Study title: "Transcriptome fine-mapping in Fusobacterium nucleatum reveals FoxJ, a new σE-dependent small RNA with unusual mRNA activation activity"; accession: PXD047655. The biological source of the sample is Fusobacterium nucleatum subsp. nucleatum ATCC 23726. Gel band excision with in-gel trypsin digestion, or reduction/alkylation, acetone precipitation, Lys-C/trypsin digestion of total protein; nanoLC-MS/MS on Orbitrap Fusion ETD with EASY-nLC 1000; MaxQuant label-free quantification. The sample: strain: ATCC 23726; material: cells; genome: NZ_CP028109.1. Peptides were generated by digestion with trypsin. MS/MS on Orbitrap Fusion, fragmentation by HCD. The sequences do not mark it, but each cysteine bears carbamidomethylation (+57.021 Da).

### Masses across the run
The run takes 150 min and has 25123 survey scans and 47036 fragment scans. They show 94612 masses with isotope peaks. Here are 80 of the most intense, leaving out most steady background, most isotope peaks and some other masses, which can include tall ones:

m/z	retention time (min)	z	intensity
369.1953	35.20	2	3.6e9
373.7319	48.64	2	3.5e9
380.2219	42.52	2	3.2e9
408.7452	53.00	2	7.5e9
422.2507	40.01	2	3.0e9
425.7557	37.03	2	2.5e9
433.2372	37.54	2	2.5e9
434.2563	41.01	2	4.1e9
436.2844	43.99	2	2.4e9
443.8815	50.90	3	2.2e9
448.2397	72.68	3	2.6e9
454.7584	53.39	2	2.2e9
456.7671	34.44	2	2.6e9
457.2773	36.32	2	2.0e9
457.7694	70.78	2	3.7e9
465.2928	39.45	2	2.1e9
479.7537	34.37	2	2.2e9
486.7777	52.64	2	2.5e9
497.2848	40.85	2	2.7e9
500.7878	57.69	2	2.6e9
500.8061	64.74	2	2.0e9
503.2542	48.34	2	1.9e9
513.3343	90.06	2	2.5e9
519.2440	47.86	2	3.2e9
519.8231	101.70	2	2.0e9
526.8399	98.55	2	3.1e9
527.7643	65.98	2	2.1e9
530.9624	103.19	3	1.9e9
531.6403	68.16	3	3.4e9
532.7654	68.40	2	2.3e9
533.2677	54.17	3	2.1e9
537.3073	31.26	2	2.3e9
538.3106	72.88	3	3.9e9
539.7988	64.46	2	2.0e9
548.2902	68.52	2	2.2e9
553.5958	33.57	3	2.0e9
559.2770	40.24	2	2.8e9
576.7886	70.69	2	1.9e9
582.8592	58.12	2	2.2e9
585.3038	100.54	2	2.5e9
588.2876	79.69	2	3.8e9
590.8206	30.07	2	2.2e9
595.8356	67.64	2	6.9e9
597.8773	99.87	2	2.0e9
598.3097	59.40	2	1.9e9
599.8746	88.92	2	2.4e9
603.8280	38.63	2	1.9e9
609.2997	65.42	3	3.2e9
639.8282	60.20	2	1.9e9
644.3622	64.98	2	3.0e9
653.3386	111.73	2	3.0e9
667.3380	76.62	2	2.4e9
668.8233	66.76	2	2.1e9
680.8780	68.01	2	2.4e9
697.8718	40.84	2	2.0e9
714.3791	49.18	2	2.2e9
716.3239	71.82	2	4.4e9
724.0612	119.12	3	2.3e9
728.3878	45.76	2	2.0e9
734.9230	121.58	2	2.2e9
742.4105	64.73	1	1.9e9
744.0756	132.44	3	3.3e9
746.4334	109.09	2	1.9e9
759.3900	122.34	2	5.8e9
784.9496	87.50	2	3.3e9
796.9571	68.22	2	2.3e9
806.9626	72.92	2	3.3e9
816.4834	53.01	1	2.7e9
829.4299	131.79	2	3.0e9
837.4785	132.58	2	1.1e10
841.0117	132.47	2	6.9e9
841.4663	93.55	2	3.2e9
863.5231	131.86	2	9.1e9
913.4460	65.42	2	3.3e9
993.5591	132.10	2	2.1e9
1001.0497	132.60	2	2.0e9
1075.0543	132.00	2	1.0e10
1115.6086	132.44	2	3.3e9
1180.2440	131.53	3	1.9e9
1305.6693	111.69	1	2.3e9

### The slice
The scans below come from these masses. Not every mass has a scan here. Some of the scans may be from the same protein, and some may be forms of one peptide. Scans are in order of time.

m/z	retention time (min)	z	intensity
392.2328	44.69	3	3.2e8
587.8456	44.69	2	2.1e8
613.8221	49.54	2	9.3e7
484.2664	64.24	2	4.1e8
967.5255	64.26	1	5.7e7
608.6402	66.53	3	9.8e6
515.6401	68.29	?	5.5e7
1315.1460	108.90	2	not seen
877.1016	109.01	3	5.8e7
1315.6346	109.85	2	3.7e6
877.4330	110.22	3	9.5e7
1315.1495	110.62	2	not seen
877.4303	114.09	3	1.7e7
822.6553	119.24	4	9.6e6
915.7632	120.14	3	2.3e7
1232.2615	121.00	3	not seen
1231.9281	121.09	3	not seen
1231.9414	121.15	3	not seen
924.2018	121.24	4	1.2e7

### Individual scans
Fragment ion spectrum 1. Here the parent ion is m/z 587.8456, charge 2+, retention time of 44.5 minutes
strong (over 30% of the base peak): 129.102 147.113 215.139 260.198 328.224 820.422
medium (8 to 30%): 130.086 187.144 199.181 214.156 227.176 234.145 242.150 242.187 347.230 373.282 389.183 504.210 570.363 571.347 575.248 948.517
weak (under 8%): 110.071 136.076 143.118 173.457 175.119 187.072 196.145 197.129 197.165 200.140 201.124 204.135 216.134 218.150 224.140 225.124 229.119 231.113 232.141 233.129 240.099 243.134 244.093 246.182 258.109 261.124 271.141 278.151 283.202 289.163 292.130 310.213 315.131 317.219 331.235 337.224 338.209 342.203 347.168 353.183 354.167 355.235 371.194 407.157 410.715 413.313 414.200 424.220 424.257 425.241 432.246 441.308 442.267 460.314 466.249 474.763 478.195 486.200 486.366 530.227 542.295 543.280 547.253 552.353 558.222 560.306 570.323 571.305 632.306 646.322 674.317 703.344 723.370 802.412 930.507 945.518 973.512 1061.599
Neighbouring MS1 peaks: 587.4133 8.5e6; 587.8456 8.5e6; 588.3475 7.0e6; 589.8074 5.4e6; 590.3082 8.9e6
Potential peptides:
* ILKPYQDAVK	0.99
From: Autotransporter domain-containing protein (C7Y58_04335, A0ABM6TPN3)
Explained peaks: y1-H2O = 129.102, y7 = 820.422, y1 = 147.113, a2 = 199.181, internal PYQDA = 575.248, internal PYQD = 504.210, internal PYQ = 389.183, y1-NH3 = 130.086, y8 = 948.517, b2 = 227.176, internal PYQDAV = 674.317, y6 = 723.370, y8++ = 474.763, y3 = 317.219, y5 = 560.306, y7-H2O = 802.412, y4 = 432.246, y7++ = 410.715, internal QDA = 315.131, y2 = 246.182, y5-NH3 = 543.280, imm Y = 136.076, internal QDAV = 414.200, y8-NH3++ = 466.249, y8-H2O = 930.507, internal YQD = 407.157, y6-H2O++ = 353.183, internal YQDA = 478.195, y5-H2O = 542.295, y9 = 1061.599

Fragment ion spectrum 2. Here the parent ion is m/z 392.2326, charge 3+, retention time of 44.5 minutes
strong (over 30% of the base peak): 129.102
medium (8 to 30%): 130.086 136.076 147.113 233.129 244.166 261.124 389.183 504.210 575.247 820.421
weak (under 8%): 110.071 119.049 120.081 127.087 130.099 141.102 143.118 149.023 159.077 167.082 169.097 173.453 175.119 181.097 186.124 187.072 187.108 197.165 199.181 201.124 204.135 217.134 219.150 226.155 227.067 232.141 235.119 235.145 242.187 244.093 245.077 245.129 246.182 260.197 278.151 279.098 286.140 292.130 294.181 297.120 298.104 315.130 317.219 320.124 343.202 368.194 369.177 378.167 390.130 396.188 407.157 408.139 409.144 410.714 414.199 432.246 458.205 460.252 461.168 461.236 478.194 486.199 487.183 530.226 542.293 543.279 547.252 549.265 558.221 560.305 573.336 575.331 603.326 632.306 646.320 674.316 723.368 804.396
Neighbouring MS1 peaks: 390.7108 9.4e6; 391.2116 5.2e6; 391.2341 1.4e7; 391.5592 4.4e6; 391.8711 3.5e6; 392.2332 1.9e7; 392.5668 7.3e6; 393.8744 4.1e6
Same neutral mass as scan 1, at another charge and at about the same time. Recurring here: scan 1's y1, y2, y3, y4, y5, y6, y7 and y7++.
Potential peptides:
* ILKPYQDAVK	0.99
From: Autotransporter domain-containing protein (C7Y58_04335, A0ABM6TPN3)
Explained peaks: y1-H2O = 129.102, imm Y = 136.076, y1 = 147.113, y1-NH3 = 130.086, internal PYQD = 504.210, internal PYQDA = 575.247, internal PYQ = 389.183, y7 = 820.421, internal QDA = 315.130, y2 = 246.182, y3 = 317.219, a2 = 199.181, y6 = 723.368, y4 = 432.246, internal YQD = 407.157, y5-NH3 = 543.279, y5 = 560.305, internal YQDA = 478.194, internal QDAV = 414.199, y5-H2O = 542.293, y7++ = 410.714, internal PYQDAV = 674.316, internal DAV = 286.140

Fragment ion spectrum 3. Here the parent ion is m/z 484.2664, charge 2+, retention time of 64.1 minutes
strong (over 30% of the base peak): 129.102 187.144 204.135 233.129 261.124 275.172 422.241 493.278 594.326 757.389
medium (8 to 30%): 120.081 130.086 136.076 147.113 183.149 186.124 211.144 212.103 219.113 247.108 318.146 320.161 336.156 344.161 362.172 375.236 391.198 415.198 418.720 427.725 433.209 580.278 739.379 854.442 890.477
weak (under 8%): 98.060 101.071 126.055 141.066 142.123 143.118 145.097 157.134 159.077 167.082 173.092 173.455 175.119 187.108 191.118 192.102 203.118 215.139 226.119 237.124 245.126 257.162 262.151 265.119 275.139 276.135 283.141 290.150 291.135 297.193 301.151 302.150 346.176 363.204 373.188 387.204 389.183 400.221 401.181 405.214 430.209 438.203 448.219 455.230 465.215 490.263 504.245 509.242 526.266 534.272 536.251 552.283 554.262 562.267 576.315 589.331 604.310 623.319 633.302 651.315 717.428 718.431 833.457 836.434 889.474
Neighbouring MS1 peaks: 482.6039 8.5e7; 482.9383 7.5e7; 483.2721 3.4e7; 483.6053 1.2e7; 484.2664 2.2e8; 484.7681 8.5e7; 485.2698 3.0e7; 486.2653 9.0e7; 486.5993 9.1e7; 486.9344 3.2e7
Potential peptides:
* IPYTAFAGK	0.99
From: Autotransporter domain-containing protein (C7Y58_04335, A0ABM6TPN3)
Explained peaks: internal PY-CO = 233.129, y6 = 594.326, y7 = 757.389, y3 = 275.172, y2 = 204.135, y4 = 422.241, y5 = 493.278, internal PY = 261.124, y1-H2O = 129.102, imm Y = 136.076, y8++ = 427.725, internal PYT = 362.172, internal YTA-H2O = 318.146, internal TAF = 320.161, y8 = 854.442, y1 = 147.113, a2 = 183.149, internal PYTA = 433.209, internal PYT-H2O = 344.161, y7-H2O = 739.379, y8-H2O++ = 418.720, imm F = 120.081, y2-H2O = 186.124, y1-NH3 = 130.086, internal TAFA = 391.198, internal AF = 219.113, b2 = 211.144, internal YT-H2O = 247.108, internal PYTAF = 580.278, internal YTA = 336.156, internal TA = 173.092, internal YT = 265.119, internal AF-CO = 191.118, internal AFA = 290.150, internal YT-CO = 237.124, internal PYTAFA = 651.315, internal TAF-H2O = 302.150, y6-H2O = 576.315, y2-NH3 = 187.108, internal FAG = 276.135, y3-H2O = 257.162, internal TA-CO = 145.097, y8-H2O = 836.434, y4-NH3 = 405.214

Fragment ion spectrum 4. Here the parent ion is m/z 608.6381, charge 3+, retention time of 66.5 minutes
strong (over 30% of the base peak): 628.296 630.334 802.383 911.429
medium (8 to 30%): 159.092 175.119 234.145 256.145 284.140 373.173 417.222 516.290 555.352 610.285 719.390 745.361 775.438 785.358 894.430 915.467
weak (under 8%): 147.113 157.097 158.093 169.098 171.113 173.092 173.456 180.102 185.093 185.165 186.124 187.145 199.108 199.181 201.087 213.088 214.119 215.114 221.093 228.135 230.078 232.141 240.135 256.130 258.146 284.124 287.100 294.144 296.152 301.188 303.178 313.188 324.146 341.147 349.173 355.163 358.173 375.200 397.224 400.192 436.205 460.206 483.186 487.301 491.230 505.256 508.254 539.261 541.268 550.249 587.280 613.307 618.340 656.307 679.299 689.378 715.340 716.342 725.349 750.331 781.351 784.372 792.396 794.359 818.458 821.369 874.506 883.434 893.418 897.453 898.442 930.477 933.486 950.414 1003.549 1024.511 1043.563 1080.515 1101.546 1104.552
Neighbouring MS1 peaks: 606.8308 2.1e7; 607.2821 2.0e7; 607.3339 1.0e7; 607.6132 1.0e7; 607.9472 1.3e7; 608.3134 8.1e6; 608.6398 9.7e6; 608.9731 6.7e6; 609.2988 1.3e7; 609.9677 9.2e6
Potential peptides:
* KAELLYGVEAAENSN(deam)SK	0.90
From: Autotransporter domain-containing protein (C7Y58_04335, A0ABM6TPN3)
Explained peaks: y2 = 234.145, b7 = 775.438, b5 = 555.352, y1 = 147.113, b8 = 874.506, y4 = 436.205, y5 = 550.249, a3 = 301.188, y7 = 750.331, y8 = 821.369, y3 = 349.173, b9 = 1003.549, y9 = 950.414

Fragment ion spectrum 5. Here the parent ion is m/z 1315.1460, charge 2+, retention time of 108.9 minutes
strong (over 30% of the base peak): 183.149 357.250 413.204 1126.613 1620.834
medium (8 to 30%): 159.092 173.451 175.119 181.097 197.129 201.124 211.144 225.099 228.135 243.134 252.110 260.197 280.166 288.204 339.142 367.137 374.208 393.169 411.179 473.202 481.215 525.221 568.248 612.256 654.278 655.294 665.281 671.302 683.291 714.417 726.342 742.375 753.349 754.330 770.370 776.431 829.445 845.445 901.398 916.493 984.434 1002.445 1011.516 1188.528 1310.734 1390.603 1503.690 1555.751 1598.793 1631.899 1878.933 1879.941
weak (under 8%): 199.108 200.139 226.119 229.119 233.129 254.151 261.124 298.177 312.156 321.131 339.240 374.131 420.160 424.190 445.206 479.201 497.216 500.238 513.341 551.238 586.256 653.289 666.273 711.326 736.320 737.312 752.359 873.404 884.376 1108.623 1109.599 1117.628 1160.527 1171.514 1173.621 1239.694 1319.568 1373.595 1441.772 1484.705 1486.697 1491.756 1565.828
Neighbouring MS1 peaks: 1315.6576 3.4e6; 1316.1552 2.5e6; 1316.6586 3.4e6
Potential peptides:
* WSHNSAAFTWMALPTVDSNGVPLK	0.99
From: Autotransporter domain-containing protein (C7Y58_04335, A0ABM6TPN3)
Explained peaks: y3 = 357.250, y11 = 1126.613, internal LP-CO = 183.149, internal PTVD = 413.204, b7 = 754.330, internal LP = 211.144, y7 = 714.417, b6 = 683.291, b8 = 901.398, y2 = 260.197, internal HN = 252.110, b3 = 411.179, internal SHN = 339.142, b3-H2O = 393.169, b5 = 612.256, b12 = 1390.603, y8 = 829.445, b4 = 525.221, b13 = 1503.690, b9 = 1002.445, b9-H2O = 984.434, b6-H2O = 665.281, imm W = 159.092, y13 = 1310.734, internal PTV-H2O = 280.166, b10 = 1188.528, a6 = 655.294, internal TV = 201.124, internal VP = 197.129, internal PT-H2O = 181.097, internal SH = 225.099, b11 = 1319.568, internal PTVDS = 500.238, b7-H2O = 736.320, a10 = 1160.527, internal PTV = 298.177, internal PT = 199.108, y14 = 1441.772, y5 = 513.341, internal SHN-H2O = 321.131, a8 = 873.404, internal GVP = 254.151, b8-NH3 = 884.376, internal DSNG = 374.131, y12 = 1239.694, y3-H2O = 339.240

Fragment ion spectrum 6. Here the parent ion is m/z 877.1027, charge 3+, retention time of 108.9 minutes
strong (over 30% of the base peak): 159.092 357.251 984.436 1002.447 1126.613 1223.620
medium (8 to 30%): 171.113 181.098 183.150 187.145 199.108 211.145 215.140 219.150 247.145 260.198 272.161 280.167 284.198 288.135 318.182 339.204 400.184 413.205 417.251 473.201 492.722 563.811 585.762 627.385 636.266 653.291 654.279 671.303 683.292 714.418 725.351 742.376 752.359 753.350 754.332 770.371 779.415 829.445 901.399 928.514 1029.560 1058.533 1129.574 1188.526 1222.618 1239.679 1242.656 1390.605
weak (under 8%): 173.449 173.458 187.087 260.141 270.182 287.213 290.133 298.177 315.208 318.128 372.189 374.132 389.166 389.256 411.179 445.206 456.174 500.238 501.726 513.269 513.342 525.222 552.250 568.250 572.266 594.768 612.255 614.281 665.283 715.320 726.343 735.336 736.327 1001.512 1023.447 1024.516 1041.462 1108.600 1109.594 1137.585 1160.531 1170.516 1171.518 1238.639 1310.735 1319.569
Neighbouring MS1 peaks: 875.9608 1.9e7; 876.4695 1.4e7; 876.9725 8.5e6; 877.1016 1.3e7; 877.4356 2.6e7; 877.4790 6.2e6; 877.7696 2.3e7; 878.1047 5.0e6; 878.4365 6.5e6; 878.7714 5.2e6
Same neutral mass as scan 5, at another charge and at about the same time. The peaks in common include scan 5's b12, y2, y3, y5, y7, y8, y11 and y13.
Potential peptides:
* WSHNSAAFTWMALPTVDSNGVPLK	0.99
From: Autotransporter domain-containing protein (C7Y58_04335, A0ABM6TPN3)
Explained peaks: y11 = 1126.613, imm W = 159.092, y3 = 357.251, b9-H2O = 984.436, b9 = 1002.447, internal PTVD = 413.205, b7 = 754.332, b8 = 901.399, b10 = 1188.526, internal PT-CO = 171.113, y7 = 714.418, b10-H2O++ = 585.762, y8 = 829.445, internal PT = 199.108, y9 = 928.514, y6 = 627.385, y10 = 1029.560, internal LP-CO = 183.150, y11++ = 563.811, y2 = 260.198, internal TW = 288.135, internal LP = 211.145, internal PT-H2O = 181.098, b6 = 683.292, b12 = 1390.605, internal PTV-H2O = 280.167, b9-H2O++ = 492.722, b10-H2O M+1 = 1171.518, b10-H2O = 1170.516, internal PTV = 298.177, y11-NH3 = 1109.594, internal DSNG = 374.132, y5 = 513.342, y13 = 1310.735, internal WM = 318.128, b10++ = 594.768, b9++ = 501.726, b6-H2O = 665.283, b5 = 612.255, y11-H2O = 1108.600, internal WMA = 389.166, b3 = 411.179, internal PTVDSN = 614.281, b11 = 1319.569, a10 = 1160.531, internal TW-CO = 260.141, b4 = 525.222, internal WM-CO = 290.133, internal PTVDS = 500.238
Likely also present: FVLGLPTGSTPLQMYK (2+), giving b2 = 247.145, b4 = 417.251, y6 = 779.415, y9 = 1024.516, y11 = 1222.618

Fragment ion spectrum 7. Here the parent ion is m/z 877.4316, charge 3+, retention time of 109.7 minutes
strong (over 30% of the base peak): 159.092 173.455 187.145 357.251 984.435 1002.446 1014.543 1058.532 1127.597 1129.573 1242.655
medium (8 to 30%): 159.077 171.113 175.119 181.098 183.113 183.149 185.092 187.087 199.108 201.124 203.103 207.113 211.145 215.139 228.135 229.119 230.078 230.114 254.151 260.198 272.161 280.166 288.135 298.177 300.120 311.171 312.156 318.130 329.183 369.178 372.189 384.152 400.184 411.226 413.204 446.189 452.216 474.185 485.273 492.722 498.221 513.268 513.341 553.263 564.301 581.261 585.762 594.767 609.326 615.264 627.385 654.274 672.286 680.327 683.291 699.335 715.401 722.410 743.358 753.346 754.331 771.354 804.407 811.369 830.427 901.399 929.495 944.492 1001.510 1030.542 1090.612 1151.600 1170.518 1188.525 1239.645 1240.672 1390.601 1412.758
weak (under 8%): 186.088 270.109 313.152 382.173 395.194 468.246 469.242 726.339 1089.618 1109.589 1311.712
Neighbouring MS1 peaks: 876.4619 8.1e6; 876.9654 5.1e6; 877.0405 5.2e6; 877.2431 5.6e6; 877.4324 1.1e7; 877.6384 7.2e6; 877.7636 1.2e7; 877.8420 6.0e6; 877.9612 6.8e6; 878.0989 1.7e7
Compared with scan 6, the neutral mass is about 0.99 Da heavier. Shared peaks include that scan's b8, b9, b10, b10++, b12, y2, y3 and y5. Shifted by that mass: that scan's y7 to 715.401, y8 to 830.427, y9 to 929.495, y10 to 1030.542, y11 to 1127.597.
Potential peptides:
* WSHNSAAFTWMALPTVDSN(deam)GVPLK	0.70
* another sequence or form	0.30
From: Autotransporter domain-containing protein (C7Y58_04335, A0ABM6TPN3), if the peptide is right
Explained peaks: imm W = 159.092, y11 = 1127.597, y3 = 357.251, b9-H2O = 984.435, b9 = 1002.446, internal PTVD = 413.204, y5 = 513.341, b7 = 754.331, b8 = 901.399, y8 = 830.427, y2 = 260.198, y7 = 715.401, internal SAA = 230.114, b10-H2O++ = 585.762, y10 = 1030.542, y11++ = 564.301, b10 = 1188.525, internal PTVDSN(deam) = 615.264, y9 = 929.495, b10-H2O = 1170.518, y12 = 1240.672, internal PTV = 298.177, internal N(deam)GVP = 369.178, b12 = 1390.601, internal PTV-H2O = 280.166, b6 = 683.291, b10++ = 594.767, internal GVP = 254.151, y19-NH3++ = 1001.510, b9-H2O++ = 492.722, y13 = 1311.712, a7 = 726.339, y11-H2O = 1109.589

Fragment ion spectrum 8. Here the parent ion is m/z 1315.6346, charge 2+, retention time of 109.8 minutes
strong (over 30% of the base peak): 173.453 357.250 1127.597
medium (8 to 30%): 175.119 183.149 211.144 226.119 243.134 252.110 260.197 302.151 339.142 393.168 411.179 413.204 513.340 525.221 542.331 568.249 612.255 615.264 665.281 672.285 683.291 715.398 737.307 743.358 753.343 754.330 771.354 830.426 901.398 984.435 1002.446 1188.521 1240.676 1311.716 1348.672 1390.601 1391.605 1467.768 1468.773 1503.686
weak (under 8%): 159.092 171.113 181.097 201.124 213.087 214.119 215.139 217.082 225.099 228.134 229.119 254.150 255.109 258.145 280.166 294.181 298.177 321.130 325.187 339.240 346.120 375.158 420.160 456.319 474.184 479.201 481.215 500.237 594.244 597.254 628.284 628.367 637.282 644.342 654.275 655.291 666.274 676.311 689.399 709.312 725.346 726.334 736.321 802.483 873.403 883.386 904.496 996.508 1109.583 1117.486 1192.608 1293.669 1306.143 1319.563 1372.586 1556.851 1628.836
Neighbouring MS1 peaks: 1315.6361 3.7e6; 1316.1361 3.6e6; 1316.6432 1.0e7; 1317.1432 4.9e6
Compared with scan 6, this peptide measures about 0.97 Da heavier. Shared peaks include that scan's b8, b9, b10, b11, b12, y2, y3 and y5. Moved by the same mass: that scan's y6 to 628.367, y7 to 715.398, y8 to 830.426, y11 to 1127.597, y13 to 1311.716.
Potential peptides:
* WSHNSAAFTWMALPTVDSN(deam)GVPLK	0.95
From: Autotransporter domain-containing protein (C7Y58_04335, A0ABM6TPN3)
Explained peaks: y3 = 357.250, y11 = 1127.597, b7 = 754.330, internal LP-CO = 183.149, internal PTVD = 413.204, y5 = 513.340, internal LP = 211.144, b6 = 683.291, internal HN = 252.110, y2 = 260.197, b3 = 411.179, internal PTVDSN(deam) = 615.264, y7 = 715.398, b8 = 901.398, b4 = 525.221, b9 = 1002.446, b3-H2O = 393.168, internal SHN = 339.142, b6-H2O = 665.281, b12 M+1 = 1391.605, b13 = 1503.686, y8 = 830.426, b5 = 612.255, b9-H2O = 984.435, y12 = 1240.676, y13 = 1311.716, b7-NH3 = 737.307, b10 = 1188.521, b12 = 1390.601, a8 = 873.403, internal PTV-H2O = 280.166, b7-H2O = 736.321, b11 = 1319.563, imm W = 159.092, y6 = 628.367, internal TV = 201.124, internal PTVDS = 500.237, internal SH = 225.099, internal GVP = 254.150, y4 = 456.319, internal SHN-H2O = 321.130, b5-H2O = 594.244, b8-H2O = 883.386, b12-H2O = 1372.586, y11-H2O = 1109.583, internal PTV = 298.177, a7 = 726.334, y3-H2O = 339.240, y15 = 1628.836

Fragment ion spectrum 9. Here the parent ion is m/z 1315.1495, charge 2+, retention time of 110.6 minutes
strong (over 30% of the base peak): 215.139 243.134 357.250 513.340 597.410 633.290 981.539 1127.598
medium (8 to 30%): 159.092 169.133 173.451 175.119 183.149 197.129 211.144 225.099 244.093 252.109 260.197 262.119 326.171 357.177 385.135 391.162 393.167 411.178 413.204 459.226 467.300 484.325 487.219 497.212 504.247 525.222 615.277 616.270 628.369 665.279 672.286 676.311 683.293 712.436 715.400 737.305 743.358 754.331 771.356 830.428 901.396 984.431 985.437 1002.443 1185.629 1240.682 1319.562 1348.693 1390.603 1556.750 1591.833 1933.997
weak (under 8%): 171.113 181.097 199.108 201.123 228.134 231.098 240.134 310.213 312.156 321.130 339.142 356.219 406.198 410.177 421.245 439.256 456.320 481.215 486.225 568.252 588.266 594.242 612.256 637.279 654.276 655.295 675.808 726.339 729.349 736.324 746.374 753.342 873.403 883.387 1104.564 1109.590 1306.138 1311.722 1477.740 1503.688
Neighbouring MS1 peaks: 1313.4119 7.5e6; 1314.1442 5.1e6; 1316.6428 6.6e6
The same neutral mass as scan 6, in a different charge state, but 2 min later. Shared peaks include scan 6's b7, b8, b9, b11, b12, y2, y3 and y5.
Potential peptides:
* WSHNSAAFTWMALPTVDSNGVPLK	0.99
From: Autotransporter domain-containing protein (C7Y58_04335, A0ABM6TPN3)
Explained peaks: y3 = 357.250, y5 = 513.340, internal PTVD = 413.204, b7 = 754.331, y2 = 260.197, b3 = 411.178, b3-H2O = 393.167, b4 = 525.222, b12 = 1390.603, b8 = 901.396, imm W = 159.092, b9-H2O M+1 = 985.437, b9-H2O = 984.431, b6 = 683.293, b6-H2O = 665.279, b9 = 1002.443, b7-NH3 = 737.305, b11 = 1319.562, internal HNSA = 410.177, b7-H2O = 736.324, y4 = 456.320, b13 = 1503.688, b5 = 612.256, b8-H2O = 883.387, b5-H2O = 594.242, a6 = 655.295, internal SHN = 339.142, prec-H2O++ = 1306.138, internal VPL = 310.213, a8 = 873.403, y11-NH3 = 1109.590, internal SHN-H2O = 321.130

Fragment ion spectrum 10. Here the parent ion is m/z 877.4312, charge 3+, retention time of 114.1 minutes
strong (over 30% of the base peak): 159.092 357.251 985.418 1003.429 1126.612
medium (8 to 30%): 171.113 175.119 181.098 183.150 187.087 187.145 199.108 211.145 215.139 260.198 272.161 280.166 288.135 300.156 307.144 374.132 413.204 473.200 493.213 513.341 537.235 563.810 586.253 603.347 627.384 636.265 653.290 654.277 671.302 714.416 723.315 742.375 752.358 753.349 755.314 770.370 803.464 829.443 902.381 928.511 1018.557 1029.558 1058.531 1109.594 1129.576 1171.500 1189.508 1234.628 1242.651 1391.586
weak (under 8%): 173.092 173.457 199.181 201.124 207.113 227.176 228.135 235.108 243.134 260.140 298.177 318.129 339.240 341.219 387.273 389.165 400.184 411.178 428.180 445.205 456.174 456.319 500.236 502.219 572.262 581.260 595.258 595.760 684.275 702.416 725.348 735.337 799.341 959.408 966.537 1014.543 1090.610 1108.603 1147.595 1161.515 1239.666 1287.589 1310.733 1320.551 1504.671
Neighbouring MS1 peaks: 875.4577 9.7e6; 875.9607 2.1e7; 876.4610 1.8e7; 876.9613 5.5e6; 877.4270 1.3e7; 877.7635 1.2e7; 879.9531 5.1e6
Same neutral mass as scan 8, in a different charge state, but 4 min later. A modification may sit on another residue here, which would move the fragments between the two sites. The peaks in common include that scan's b3, y2, y3, y4 and y5.
Potential peptides:
* WSHN(deam)SAAFTWMALPTVDSNGVPLK	0.95
From: Autotransporter domain-containing protein (C7Y58_04335, A0ABM6TPN3)
Explained peaks: imm W = 159.092, y11 = 1126.612, y3 = 357.251, b9-H2O = 985.418, b9 = 1003.429, internal PTVD = 413.204, b10 = 1189.508, internal PT-CO = 171.113, b8 = 902.381, y8 = 829.443, y7 = 714.416, b10-H2O++ = 586.253, y6 = 627.384, b7 = 755.314, y9 = 928.511, y10 = 1029.558, internal LP-CO = 183.150, b12 = 1391.586, internal PT = 199.108, y2 = 260.198, internal TW = 288.135, y11++ = 563.810, b9-H2O++ = 493.213, internal PT-H2O = 181.098, internal LP = 211.145, y11-NH3 = 1109.594, internal PTV-H2O = 280.166, internal DSNG = 374.132, y5 = 513.341, b10-H2O = 1171.500, internal WM = 318.129, internal TV = 201.124, b10++ M+1 = 595.760, y13 = 1310.733, internal TW-CO = 260.140, y11-H2O = 1108.603, b6 = 684.275, b11 = 1320.551, internal WMA = 389.165, internal PTV = 298.177, b9++ = 502.219, b10++ = 595.258, b3 = 411.178, internal PTVDS = 500.236, b13 = 1504.671, y3-H2O = 339.240, y4 = 456.319, a10 = 1161.515

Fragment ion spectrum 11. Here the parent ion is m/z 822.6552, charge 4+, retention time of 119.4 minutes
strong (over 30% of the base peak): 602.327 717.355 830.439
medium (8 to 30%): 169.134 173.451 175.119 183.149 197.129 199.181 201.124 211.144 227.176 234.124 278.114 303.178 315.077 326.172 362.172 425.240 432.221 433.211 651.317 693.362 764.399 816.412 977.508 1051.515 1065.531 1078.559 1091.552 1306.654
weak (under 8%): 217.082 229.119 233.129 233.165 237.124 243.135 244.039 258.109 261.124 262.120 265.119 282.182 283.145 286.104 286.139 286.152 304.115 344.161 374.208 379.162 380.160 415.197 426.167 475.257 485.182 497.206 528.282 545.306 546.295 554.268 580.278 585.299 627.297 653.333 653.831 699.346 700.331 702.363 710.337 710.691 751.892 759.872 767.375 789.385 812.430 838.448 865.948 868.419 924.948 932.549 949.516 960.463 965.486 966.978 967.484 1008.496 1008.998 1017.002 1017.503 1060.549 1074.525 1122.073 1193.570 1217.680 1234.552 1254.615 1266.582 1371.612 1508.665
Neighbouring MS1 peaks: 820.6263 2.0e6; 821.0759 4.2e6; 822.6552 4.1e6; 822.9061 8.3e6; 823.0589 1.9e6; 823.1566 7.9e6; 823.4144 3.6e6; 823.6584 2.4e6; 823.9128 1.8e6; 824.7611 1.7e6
Potential peptides:
* IPYTAFAGKEPMPVEVSDTYNFLDGLEQR	0.99
From: Autotransporter domain-containing protein (C7Y58_04335, A0ABM6TPN3)
Explained peaks: y6 = 717.355, y5 = 602.327, y7 = 830.439, y2 = 303.178, y8 = 977.508, internal PVE = 326.172, y9 = 1091.552, y3 = 432.221, y1 = 175.119, b12 = 1306.654, b2 = 211.144, internal VE-CO = 201.124, b15++ = 816.412, internal YN = 278.114, b10 = 1078.559, internal PVEV = 425.240, internal PYTA = 433.211, internal PV-CO = 169.134, a2 = 183.149, internal PV = 197.129, internal PYT = 362.172, internal PYTAFA = 651.317, internal NF-CO = 234.124, b6 = 693.362, b7 = 764.399, internal PYTAF = 580.278, internal PY-CO = 233.129, b19-H2O++ M+1 = 1008.998, internal PY = 261.124, b16++ = 865.948, b12++ = 653.831, b14++ = 751.892, y3-NH3 = 415.197, internal PYT-H2O = 344.161, b5 = 546.295, b18++ M+1 = 967.484, internal PVEVSD = 627.297, y9-NH3 = 1074.525, y4 = 545.306, b19++ = 1017.503, y2-NH3 = 286.152, y10 = 1254.615, internal SDT-H2O = 286.104, internal YT-CO = 237.124, b19-H2O++ = 1008.496, y6-NH3 = 700.331, internal SDT = 304.115, b5-H2O = 528.282, b9 = 949.516, b3 = 374.208, internal VE = 229.119, internal PMPVEV = 653.333, b4 = 475.257, b10-H2O = 1060.549, y6-H2O = 699.346, b13++ = 702.363, y5-NH3 = 585.299, b18++ = 966.978, internal EQ = 258.109, internal PMPVE = 554.268, y7-H2O = 812.430, internal NF = 262.120, internal YT = 265.119, internal DT = 217.082, internal TYN = 379.162, internal LDG = 286.139, internal LE = 243.135

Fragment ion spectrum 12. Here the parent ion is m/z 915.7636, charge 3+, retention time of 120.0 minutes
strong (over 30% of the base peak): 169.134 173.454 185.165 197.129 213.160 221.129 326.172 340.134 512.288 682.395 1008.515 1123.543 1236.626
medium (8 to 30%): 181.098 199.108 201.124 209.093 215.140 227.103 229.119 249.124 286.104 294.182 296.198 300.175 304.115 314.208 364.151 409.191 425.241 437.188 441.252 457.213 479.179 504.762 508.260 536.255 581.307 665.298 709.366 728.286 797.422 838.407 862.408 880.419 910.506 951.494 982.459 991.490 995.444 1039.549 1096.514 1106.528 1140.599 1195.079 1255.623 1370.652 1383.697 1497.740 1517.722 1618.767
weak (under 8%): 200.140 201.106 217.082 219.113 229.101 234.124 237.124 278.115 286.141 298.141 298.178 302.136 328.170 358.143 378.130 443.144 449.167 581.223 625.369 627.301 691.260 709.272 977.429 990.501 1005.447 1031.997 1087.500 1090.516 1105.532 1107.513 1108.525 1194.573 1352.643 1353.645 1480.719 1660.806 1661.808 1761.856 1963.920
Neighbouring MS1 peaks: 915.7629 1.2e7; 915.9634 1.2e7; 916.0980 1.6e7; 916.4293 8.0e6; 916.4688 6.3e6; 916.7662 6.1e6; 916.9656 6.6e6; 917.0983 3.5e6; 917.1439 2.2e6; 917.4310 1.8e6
Potential peptides:
* EPMPVEVSDTYNFLDGLEQRYDK	0.99
From: Autotransporter domain-containing protein (C7Y58_04335, A0ABM6TPN3)
Explained peaks: y8 = 1008.515, internal PVE = 326.172, y9 = 1123.543, y10 = 1236.626, b3-H2O = 340.134, y5 = 709.366, y6 = 838.407, a2 = 199.108, y12 = 1497.740, b2-H2O = 209.093, y16++ = 982.459, y11 = 1383.697, internal PVEV = 425.241, b2 = 227.103, b5-H2O = 536.255, y18++ = 1096.514, y8++ = 504.762, internal SDT-H2O = 286.104, internal SDT = 304.115, y20++ M+1 = 1195.079, b4-H2O = 437.188, internal MPVE = 457.213, y4 = 581.307, y8-NH3 = 991.490, y7 = 951.494, b6-H2O = 665.298, y13 M+1 = 1661.808, internal MPV = 328.170, internal PVEVSD = 627.301, internal LDG = 286.141, y17++ = 1031.997, y13 = 1660.806, y8-H2O = 990.501, y9-H2O = 1105.532, y16 = 1963.920, y12-NH3 = 1480.719, internal VSD = 302.136, y14 = 1761.856, b3 = 358.143, y20++ = 1194.573

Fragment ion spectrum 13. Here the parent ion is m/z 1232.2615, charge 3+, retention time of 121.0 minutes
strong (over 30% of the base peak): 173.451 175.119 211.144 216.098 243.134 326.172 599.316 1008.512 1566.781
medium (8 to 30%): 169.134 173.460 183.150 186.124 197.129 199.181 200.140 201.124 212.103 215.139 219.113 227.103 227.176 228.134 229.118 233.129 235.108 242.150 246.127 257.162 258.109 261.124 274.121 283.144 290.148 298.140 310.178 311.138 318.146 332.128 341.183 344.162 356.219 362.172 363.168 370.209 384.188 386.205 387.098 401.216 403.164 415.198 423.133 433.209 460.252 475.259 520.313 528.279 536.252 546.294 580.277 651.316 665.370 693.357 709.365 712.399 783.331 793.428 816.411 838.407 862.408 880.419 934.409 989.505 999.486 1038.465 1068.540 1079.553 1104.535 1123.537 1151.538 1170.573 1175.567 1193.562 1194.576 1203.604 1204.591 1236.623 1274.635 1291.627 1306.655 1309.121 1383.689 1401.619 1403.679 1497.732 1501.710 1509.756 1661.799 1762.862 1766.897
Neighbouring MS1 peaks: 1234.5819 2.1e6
Potential peptides:
* IPYTAFAGKEPMPVEVSDTYN(deam)FLDGLEQRYDK	0.45
* IPYTAFAGKEPMPVEVSDTYNFLDGLEQRYDK picked at isotope +1	0.15
* another sequence or form	0.40
Either deamidation, or the instrument picked a heavier isotope.
From: Autotransporter domain-containing protein (C7Y58_04335, A0ABM6TPN3), if the peptide is right
Explained peaks for the leading candidate: y8 = 1008.512, internal PVE = 326.172, b2 = 211.144, y9 = 1123.537, y10 = 1236.623, internal PYTA = 433.209, a2 = 183.150, y5 = 709.365, internal PYT = 362.172, internal PYT-H2O = 344.162, y6 = 838.407, internal PYTAF = 580.277, y11 = 1383.689, b12 = 1306.655, b6 = 693.357, y13 = 1661.799, b15++ = 816.411, b5 = 546.294, a6 = 665.370, y26++ = 1501.710, internal PYTAFA = 651.316, b4 = 475.259, b5-H2O = 528.279, y22++ = 1309.121, internal AGKE = 386.205, internal AFA = 290.148, internal AGK = 257.162

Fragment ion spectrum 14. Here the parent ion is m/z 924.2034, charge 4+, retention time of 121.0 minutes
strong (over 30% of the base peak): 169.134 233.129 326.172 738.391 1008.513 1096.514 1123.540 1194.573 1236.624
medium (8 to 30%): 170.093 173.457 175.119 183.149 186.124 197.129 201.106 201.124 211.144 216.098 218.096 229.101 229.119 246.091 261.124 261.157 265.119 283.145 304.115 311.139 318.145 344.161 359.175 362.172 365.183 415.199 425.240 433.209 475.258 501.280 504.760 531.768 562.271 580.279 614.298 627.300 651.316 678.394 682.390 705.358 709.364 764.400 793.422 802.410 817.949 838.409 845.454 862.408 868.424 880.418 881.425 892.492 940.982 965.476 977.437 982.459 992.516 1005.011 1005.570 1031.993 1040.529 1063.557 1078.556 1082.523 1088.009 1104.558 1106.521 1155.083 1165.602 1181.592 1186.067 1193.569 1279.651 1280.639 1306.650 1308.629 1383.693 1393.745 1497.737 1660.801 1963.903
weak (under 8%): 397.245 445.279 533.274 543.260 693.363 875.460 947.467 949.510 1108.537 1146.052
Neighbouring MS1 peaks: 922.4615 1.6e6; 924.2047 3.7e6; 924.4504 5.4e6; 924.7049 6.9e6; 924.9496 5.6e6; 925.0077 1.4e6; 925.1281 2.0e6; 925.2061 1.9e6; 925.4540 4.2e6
Against scan 11, the neutral mass is about 406.19 Da heavier. The peaks in common include that scan's b2, b4, b6, b7, b9, b10 and b12. Shifted by that mass: scan 11's y2 to 709.364 (y5 here), y3 to 838.409 (y6 here), y5 to 1008.513 (y8 here), y6 to 1123.540 (y9 here), y7 to 1236.624 (y10 here).
Potential peptides:
* IPYTAFAGKEPMPVEVSDTYNFLDGLEQRYDK	0.99
From: Autotransporter domain-containing protein (C7Y58_04335, A0ABM6TPN3)
Explained peaks: y8 = 1008.513, y9 = 1123.540, internal PVE = 326.172, y20++ = 1194.573, y10 = 1236.624, y18++ = 1096.514, y5 = 709.364, b2 = 211.144, y6 = 838.409, internal PYT = 362.172, a2 = 183.149, y11 = 1383.693, y12 = 1497.737, internal PYTA = 433.209, y16++ = 982.459, y8++ = 504.760, internal PVEV = 425.240, internal PYT-H2O = 344.161, y14++ = 881.425, b10 = 1078.556, internal PYTAFA = 651.316, y17++ = 1031.993, internal PYTAF = 580.279, y22++ = 1308.629, internal PVEVSD = 627.300, b4 = 475.258, b12 = 1306.650, b7 = 764.400, y9++ = 562.271, internal SDT = 304.115, y16 = 1963.903, y13 = 1660.801, y9-NH3 = 1106.521, y18-NH3++ = 1088.009, y20-NH3++ = 1186.067, y19++ = 1146.052, b9 = 949.510, b6 = 693.363

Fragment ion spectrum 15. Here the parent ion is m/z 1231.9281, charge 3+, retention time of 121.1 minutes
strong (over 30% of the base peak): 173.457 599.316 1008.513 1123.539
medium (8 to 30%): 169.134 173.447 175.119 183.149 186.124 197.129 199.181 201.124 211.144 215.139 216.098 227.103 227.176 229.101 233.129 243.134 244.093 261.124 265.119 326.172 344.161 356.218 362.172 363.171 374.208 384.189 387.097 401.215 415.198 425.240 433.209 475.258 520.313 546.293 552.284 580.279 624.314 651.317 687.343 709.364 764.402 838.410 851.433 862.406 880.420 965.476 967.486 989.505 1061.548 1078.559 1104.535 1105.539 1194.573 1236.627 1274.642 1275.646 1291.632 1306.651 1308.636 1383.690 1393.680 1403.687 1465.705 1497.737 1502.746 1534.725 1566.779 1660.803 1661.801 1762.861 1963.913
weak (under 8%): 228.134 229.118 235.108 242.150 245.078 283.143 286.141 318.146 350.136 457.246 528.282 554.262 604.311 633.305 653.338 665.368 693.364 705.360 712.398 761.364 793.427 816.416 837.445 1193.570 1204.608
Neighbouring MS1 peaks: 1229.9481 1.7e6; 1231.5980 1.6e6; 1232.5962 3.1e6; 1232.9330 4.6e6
The same neutral mass as scan 14, in a different charge state and at about the same time. Recurring here: that scan's y9, y10, y11, y12, y13, y16, y20++ and y22++.
Potential peptides:
* IPYTAFAGKEPMPVEVSDTYNFLDGLEQRYDK	0.99
From: Autotransporter domain-containing protein (C7Y58_04335, A0ABM6TPN3)
Explained peaks: y8 = 1008.513, y9 = 1123.539, internal PYT = 362.172, b2 = 211.144, internal PYTA = 433.209, y12 = 1497.737, internal PVE = 326.172, y10 = 1236.627, y20++ = 1194.573, a2 = 183.149, internal PYT-H2O = 344.161, y5 = 709.364, internal PYTAF = 580.279, y11 = 1383.690, y6 = 838.410, b12 = 1306.651, y22++ = 1308.636, internal PYTAFA = 651.317, y13 M+1 = 1661.801, b10 = 1078.559, b5 = 546.293, b4 = 475.258, y9-H2O = 1105.539, y13 = 1660.803, y16 = 1963.913, b7 = 764.402, internal PVEV = 425.240, y25++ = 1465.705, b3 = 374.208, internal PMPVEV = 653.338, b4-H2O = 457.246, b6 = 693.364, a6 = 665.368, b15++ = 816.416, internal PMPVE = 554.262, b5-H2O = 528.282, internal LDG = 286.141

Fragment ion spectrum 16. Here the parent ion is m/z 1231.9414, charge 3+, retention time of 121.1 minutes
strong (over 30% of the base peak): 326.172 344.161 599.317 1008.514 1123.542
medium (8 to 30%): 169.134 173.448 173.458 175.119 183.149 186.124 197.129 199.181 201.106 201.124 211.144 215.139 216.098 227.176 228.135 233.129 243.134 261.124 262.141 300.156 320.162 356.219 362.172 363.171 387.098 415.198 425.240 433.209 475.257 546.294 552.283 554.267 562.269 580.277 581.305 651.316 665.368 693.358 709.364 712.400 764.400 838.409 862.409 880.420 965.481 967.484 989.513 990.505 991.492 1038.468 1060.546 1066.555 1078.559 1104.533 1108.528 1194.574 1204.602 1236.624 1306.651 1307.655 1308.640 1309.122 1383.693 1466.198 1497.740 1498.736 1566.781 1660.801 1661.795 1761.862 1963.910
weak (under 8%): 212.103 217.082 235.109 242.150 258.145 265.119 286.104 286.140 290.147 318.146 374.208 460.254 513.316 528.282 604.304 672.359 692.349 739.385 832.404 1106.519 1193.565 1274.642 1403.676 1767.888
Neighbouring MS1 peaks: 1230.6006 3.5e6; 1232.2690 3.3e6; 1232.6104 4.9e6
The same neutral mass as scan 14, at another charge and at about the same time. Recurring here: scan 14's y9, y9++, y10, y11, y12, y13, y16 and y20++.
Potential peptides:
* IPYTAFAGKEPMPVEVSDTYNFLDGLEQRYDK	0.90
From: Autotransporter domain-containing protein (C7Y58_04335, A0ABM6TPN3)
Explained peaks: y8 = 1008.514, internal PVE = 326.172, y9 = 1123.542, internal PYT-H2O = 344.161, internal PYT = 362.172, internal PYTA = 433.209, y10 = 1236.624, b2 = 211.144, y5 = 709.364, a2 = 183.149, internal PYTAFA = 651.316, internal PYTAF = 580.277, y20++ = 1194.574, y12 M+1 = 1498.736, y6 = 838.409, y11 = 1383.693, b10 = 1078.559, y12 = 1497.740, b5 = 546.294, b12 M+1 = 1307.655, b12 = 1306.651, b4 = 475.257, b10-H2O = 1060.546, internal PVEV = 425.240, a6 = 665.368, y13 M+1 = 1661.795, y14 = 1761.862, y8-H2O = 990.505, internal GLE = 300.156, y16 = 1963.910, y4 = 581.305, y13 = 1660.801, y2 = 262.141, y8-NH3 = 991.492, y9++ = 562.269, b6 = 693.358, internal PMPVE = 554.267, internal TAF = 320.162, b7 = 764.400, b3 = 374.208, y9-NH3 = 1106.519, internal LDG = 286.140, y11++ = 692.349, b5-H2O = 528.282

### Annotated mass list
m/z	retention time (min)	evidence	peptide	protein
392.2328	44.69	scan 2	ILKPYQDAVK	Autotransporter domain-containing protein (A0ABM6TPN3)
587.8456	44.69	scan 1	ILKPYQDAVK	Autotransporter domain-containing protein (A0ABM6TPN3)
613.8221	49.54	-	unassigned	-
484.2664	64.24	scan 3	IPYTAFAGK	Autotransporter domain-containing protein (A0ABM6TPN3)
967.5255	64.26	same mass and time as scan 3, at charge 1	IPYTAFAGK	Autotransporter domain-containing protein (A0ABM6TPN3)
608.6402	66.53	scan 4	KAELLYGVEAAENSN(deam)SK	Autotransporter domain-containing protein (A0ABM6TPN3)
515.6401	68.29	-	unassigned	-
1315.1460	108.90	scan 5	WSHNSAAFTWMALPTVDSNGVPLK	Autotransporter domain-containing protein (A0ABM6TPN3)
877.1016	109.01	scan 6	WSHNSAAFTWMALPTVDSNGVPLK	Autotransporter domain-containing protein (A0ABM6TPN3)
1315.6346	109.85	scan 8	WSHNSAAFTWMALPTVDSN(deam)GVPLK	Autotransporter domain-containing protein (A0ABM6TPN3)
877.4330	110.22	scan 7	WSHNSAAFTWMALPTVDSN(deam)GVPLK (uncertain)	Autotransporter domain-containing protein (A0ABM6TPN3), if the peptide is right
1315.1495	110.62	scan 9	WSHNSAAFTWMALPTVDSNGVPLK	Autotransporter domain-containing protein (A0ABM6TPN3)
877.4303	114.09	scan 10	WSHN(deam)SAAFTWMALPTVDSNGVPLK	Autotransporter domain-containing protein (A0ABM6TPN3)
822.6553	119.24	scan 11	IPYTAFAGKEPMPVEVSDTYNFLDGLEQR	Autotransporter domain-containing protein (A0ABM6TPN3)
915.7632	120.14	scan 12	EPMPVEVSDTYNFLDGLEQRYDK	Autotransporter domain-containing protein (A0ABM6TPN3)
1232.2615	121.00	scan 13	IPYTAFAGKEPMPVEVSDTYN(deam)FLDGLEQRYDK (only a guess)	Autotransporter domain-containing protein (A0ABM6TPN3), if the peptide is right
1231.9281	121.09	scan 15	IPYTAFAGKEPMPVEVSDTYNFLDGLEQRYDK	Autotransporter domain-containing protein (A0ABM6TPN3)
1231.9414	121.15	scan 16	IPYTAFAGKEPMPVEVSDTYNFLDGLEQRYDK	Autotransporter domain-containing protein (A0ABM6TPN3)
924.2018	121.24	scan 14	IPYTAFAGKEPMPVEVSDTYNFLDGLEQRYDK	Autotransporter domain-containing protein (A0ABM6TPN3)

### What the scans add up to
- Scans 1, 2, 3, 4, 5, 6, 8, 9, 10, 11, 12, 14, 15 and 16: 7 peptides of Autotransporter domain-containing protein (C7Y58_04335, A0ABM6TPN3). These scans cover residues 1658-1674, 1682-1691, 1698-1721 and 1727-1758 of its 2105 residues. Scans 7 and 13 may belong here too.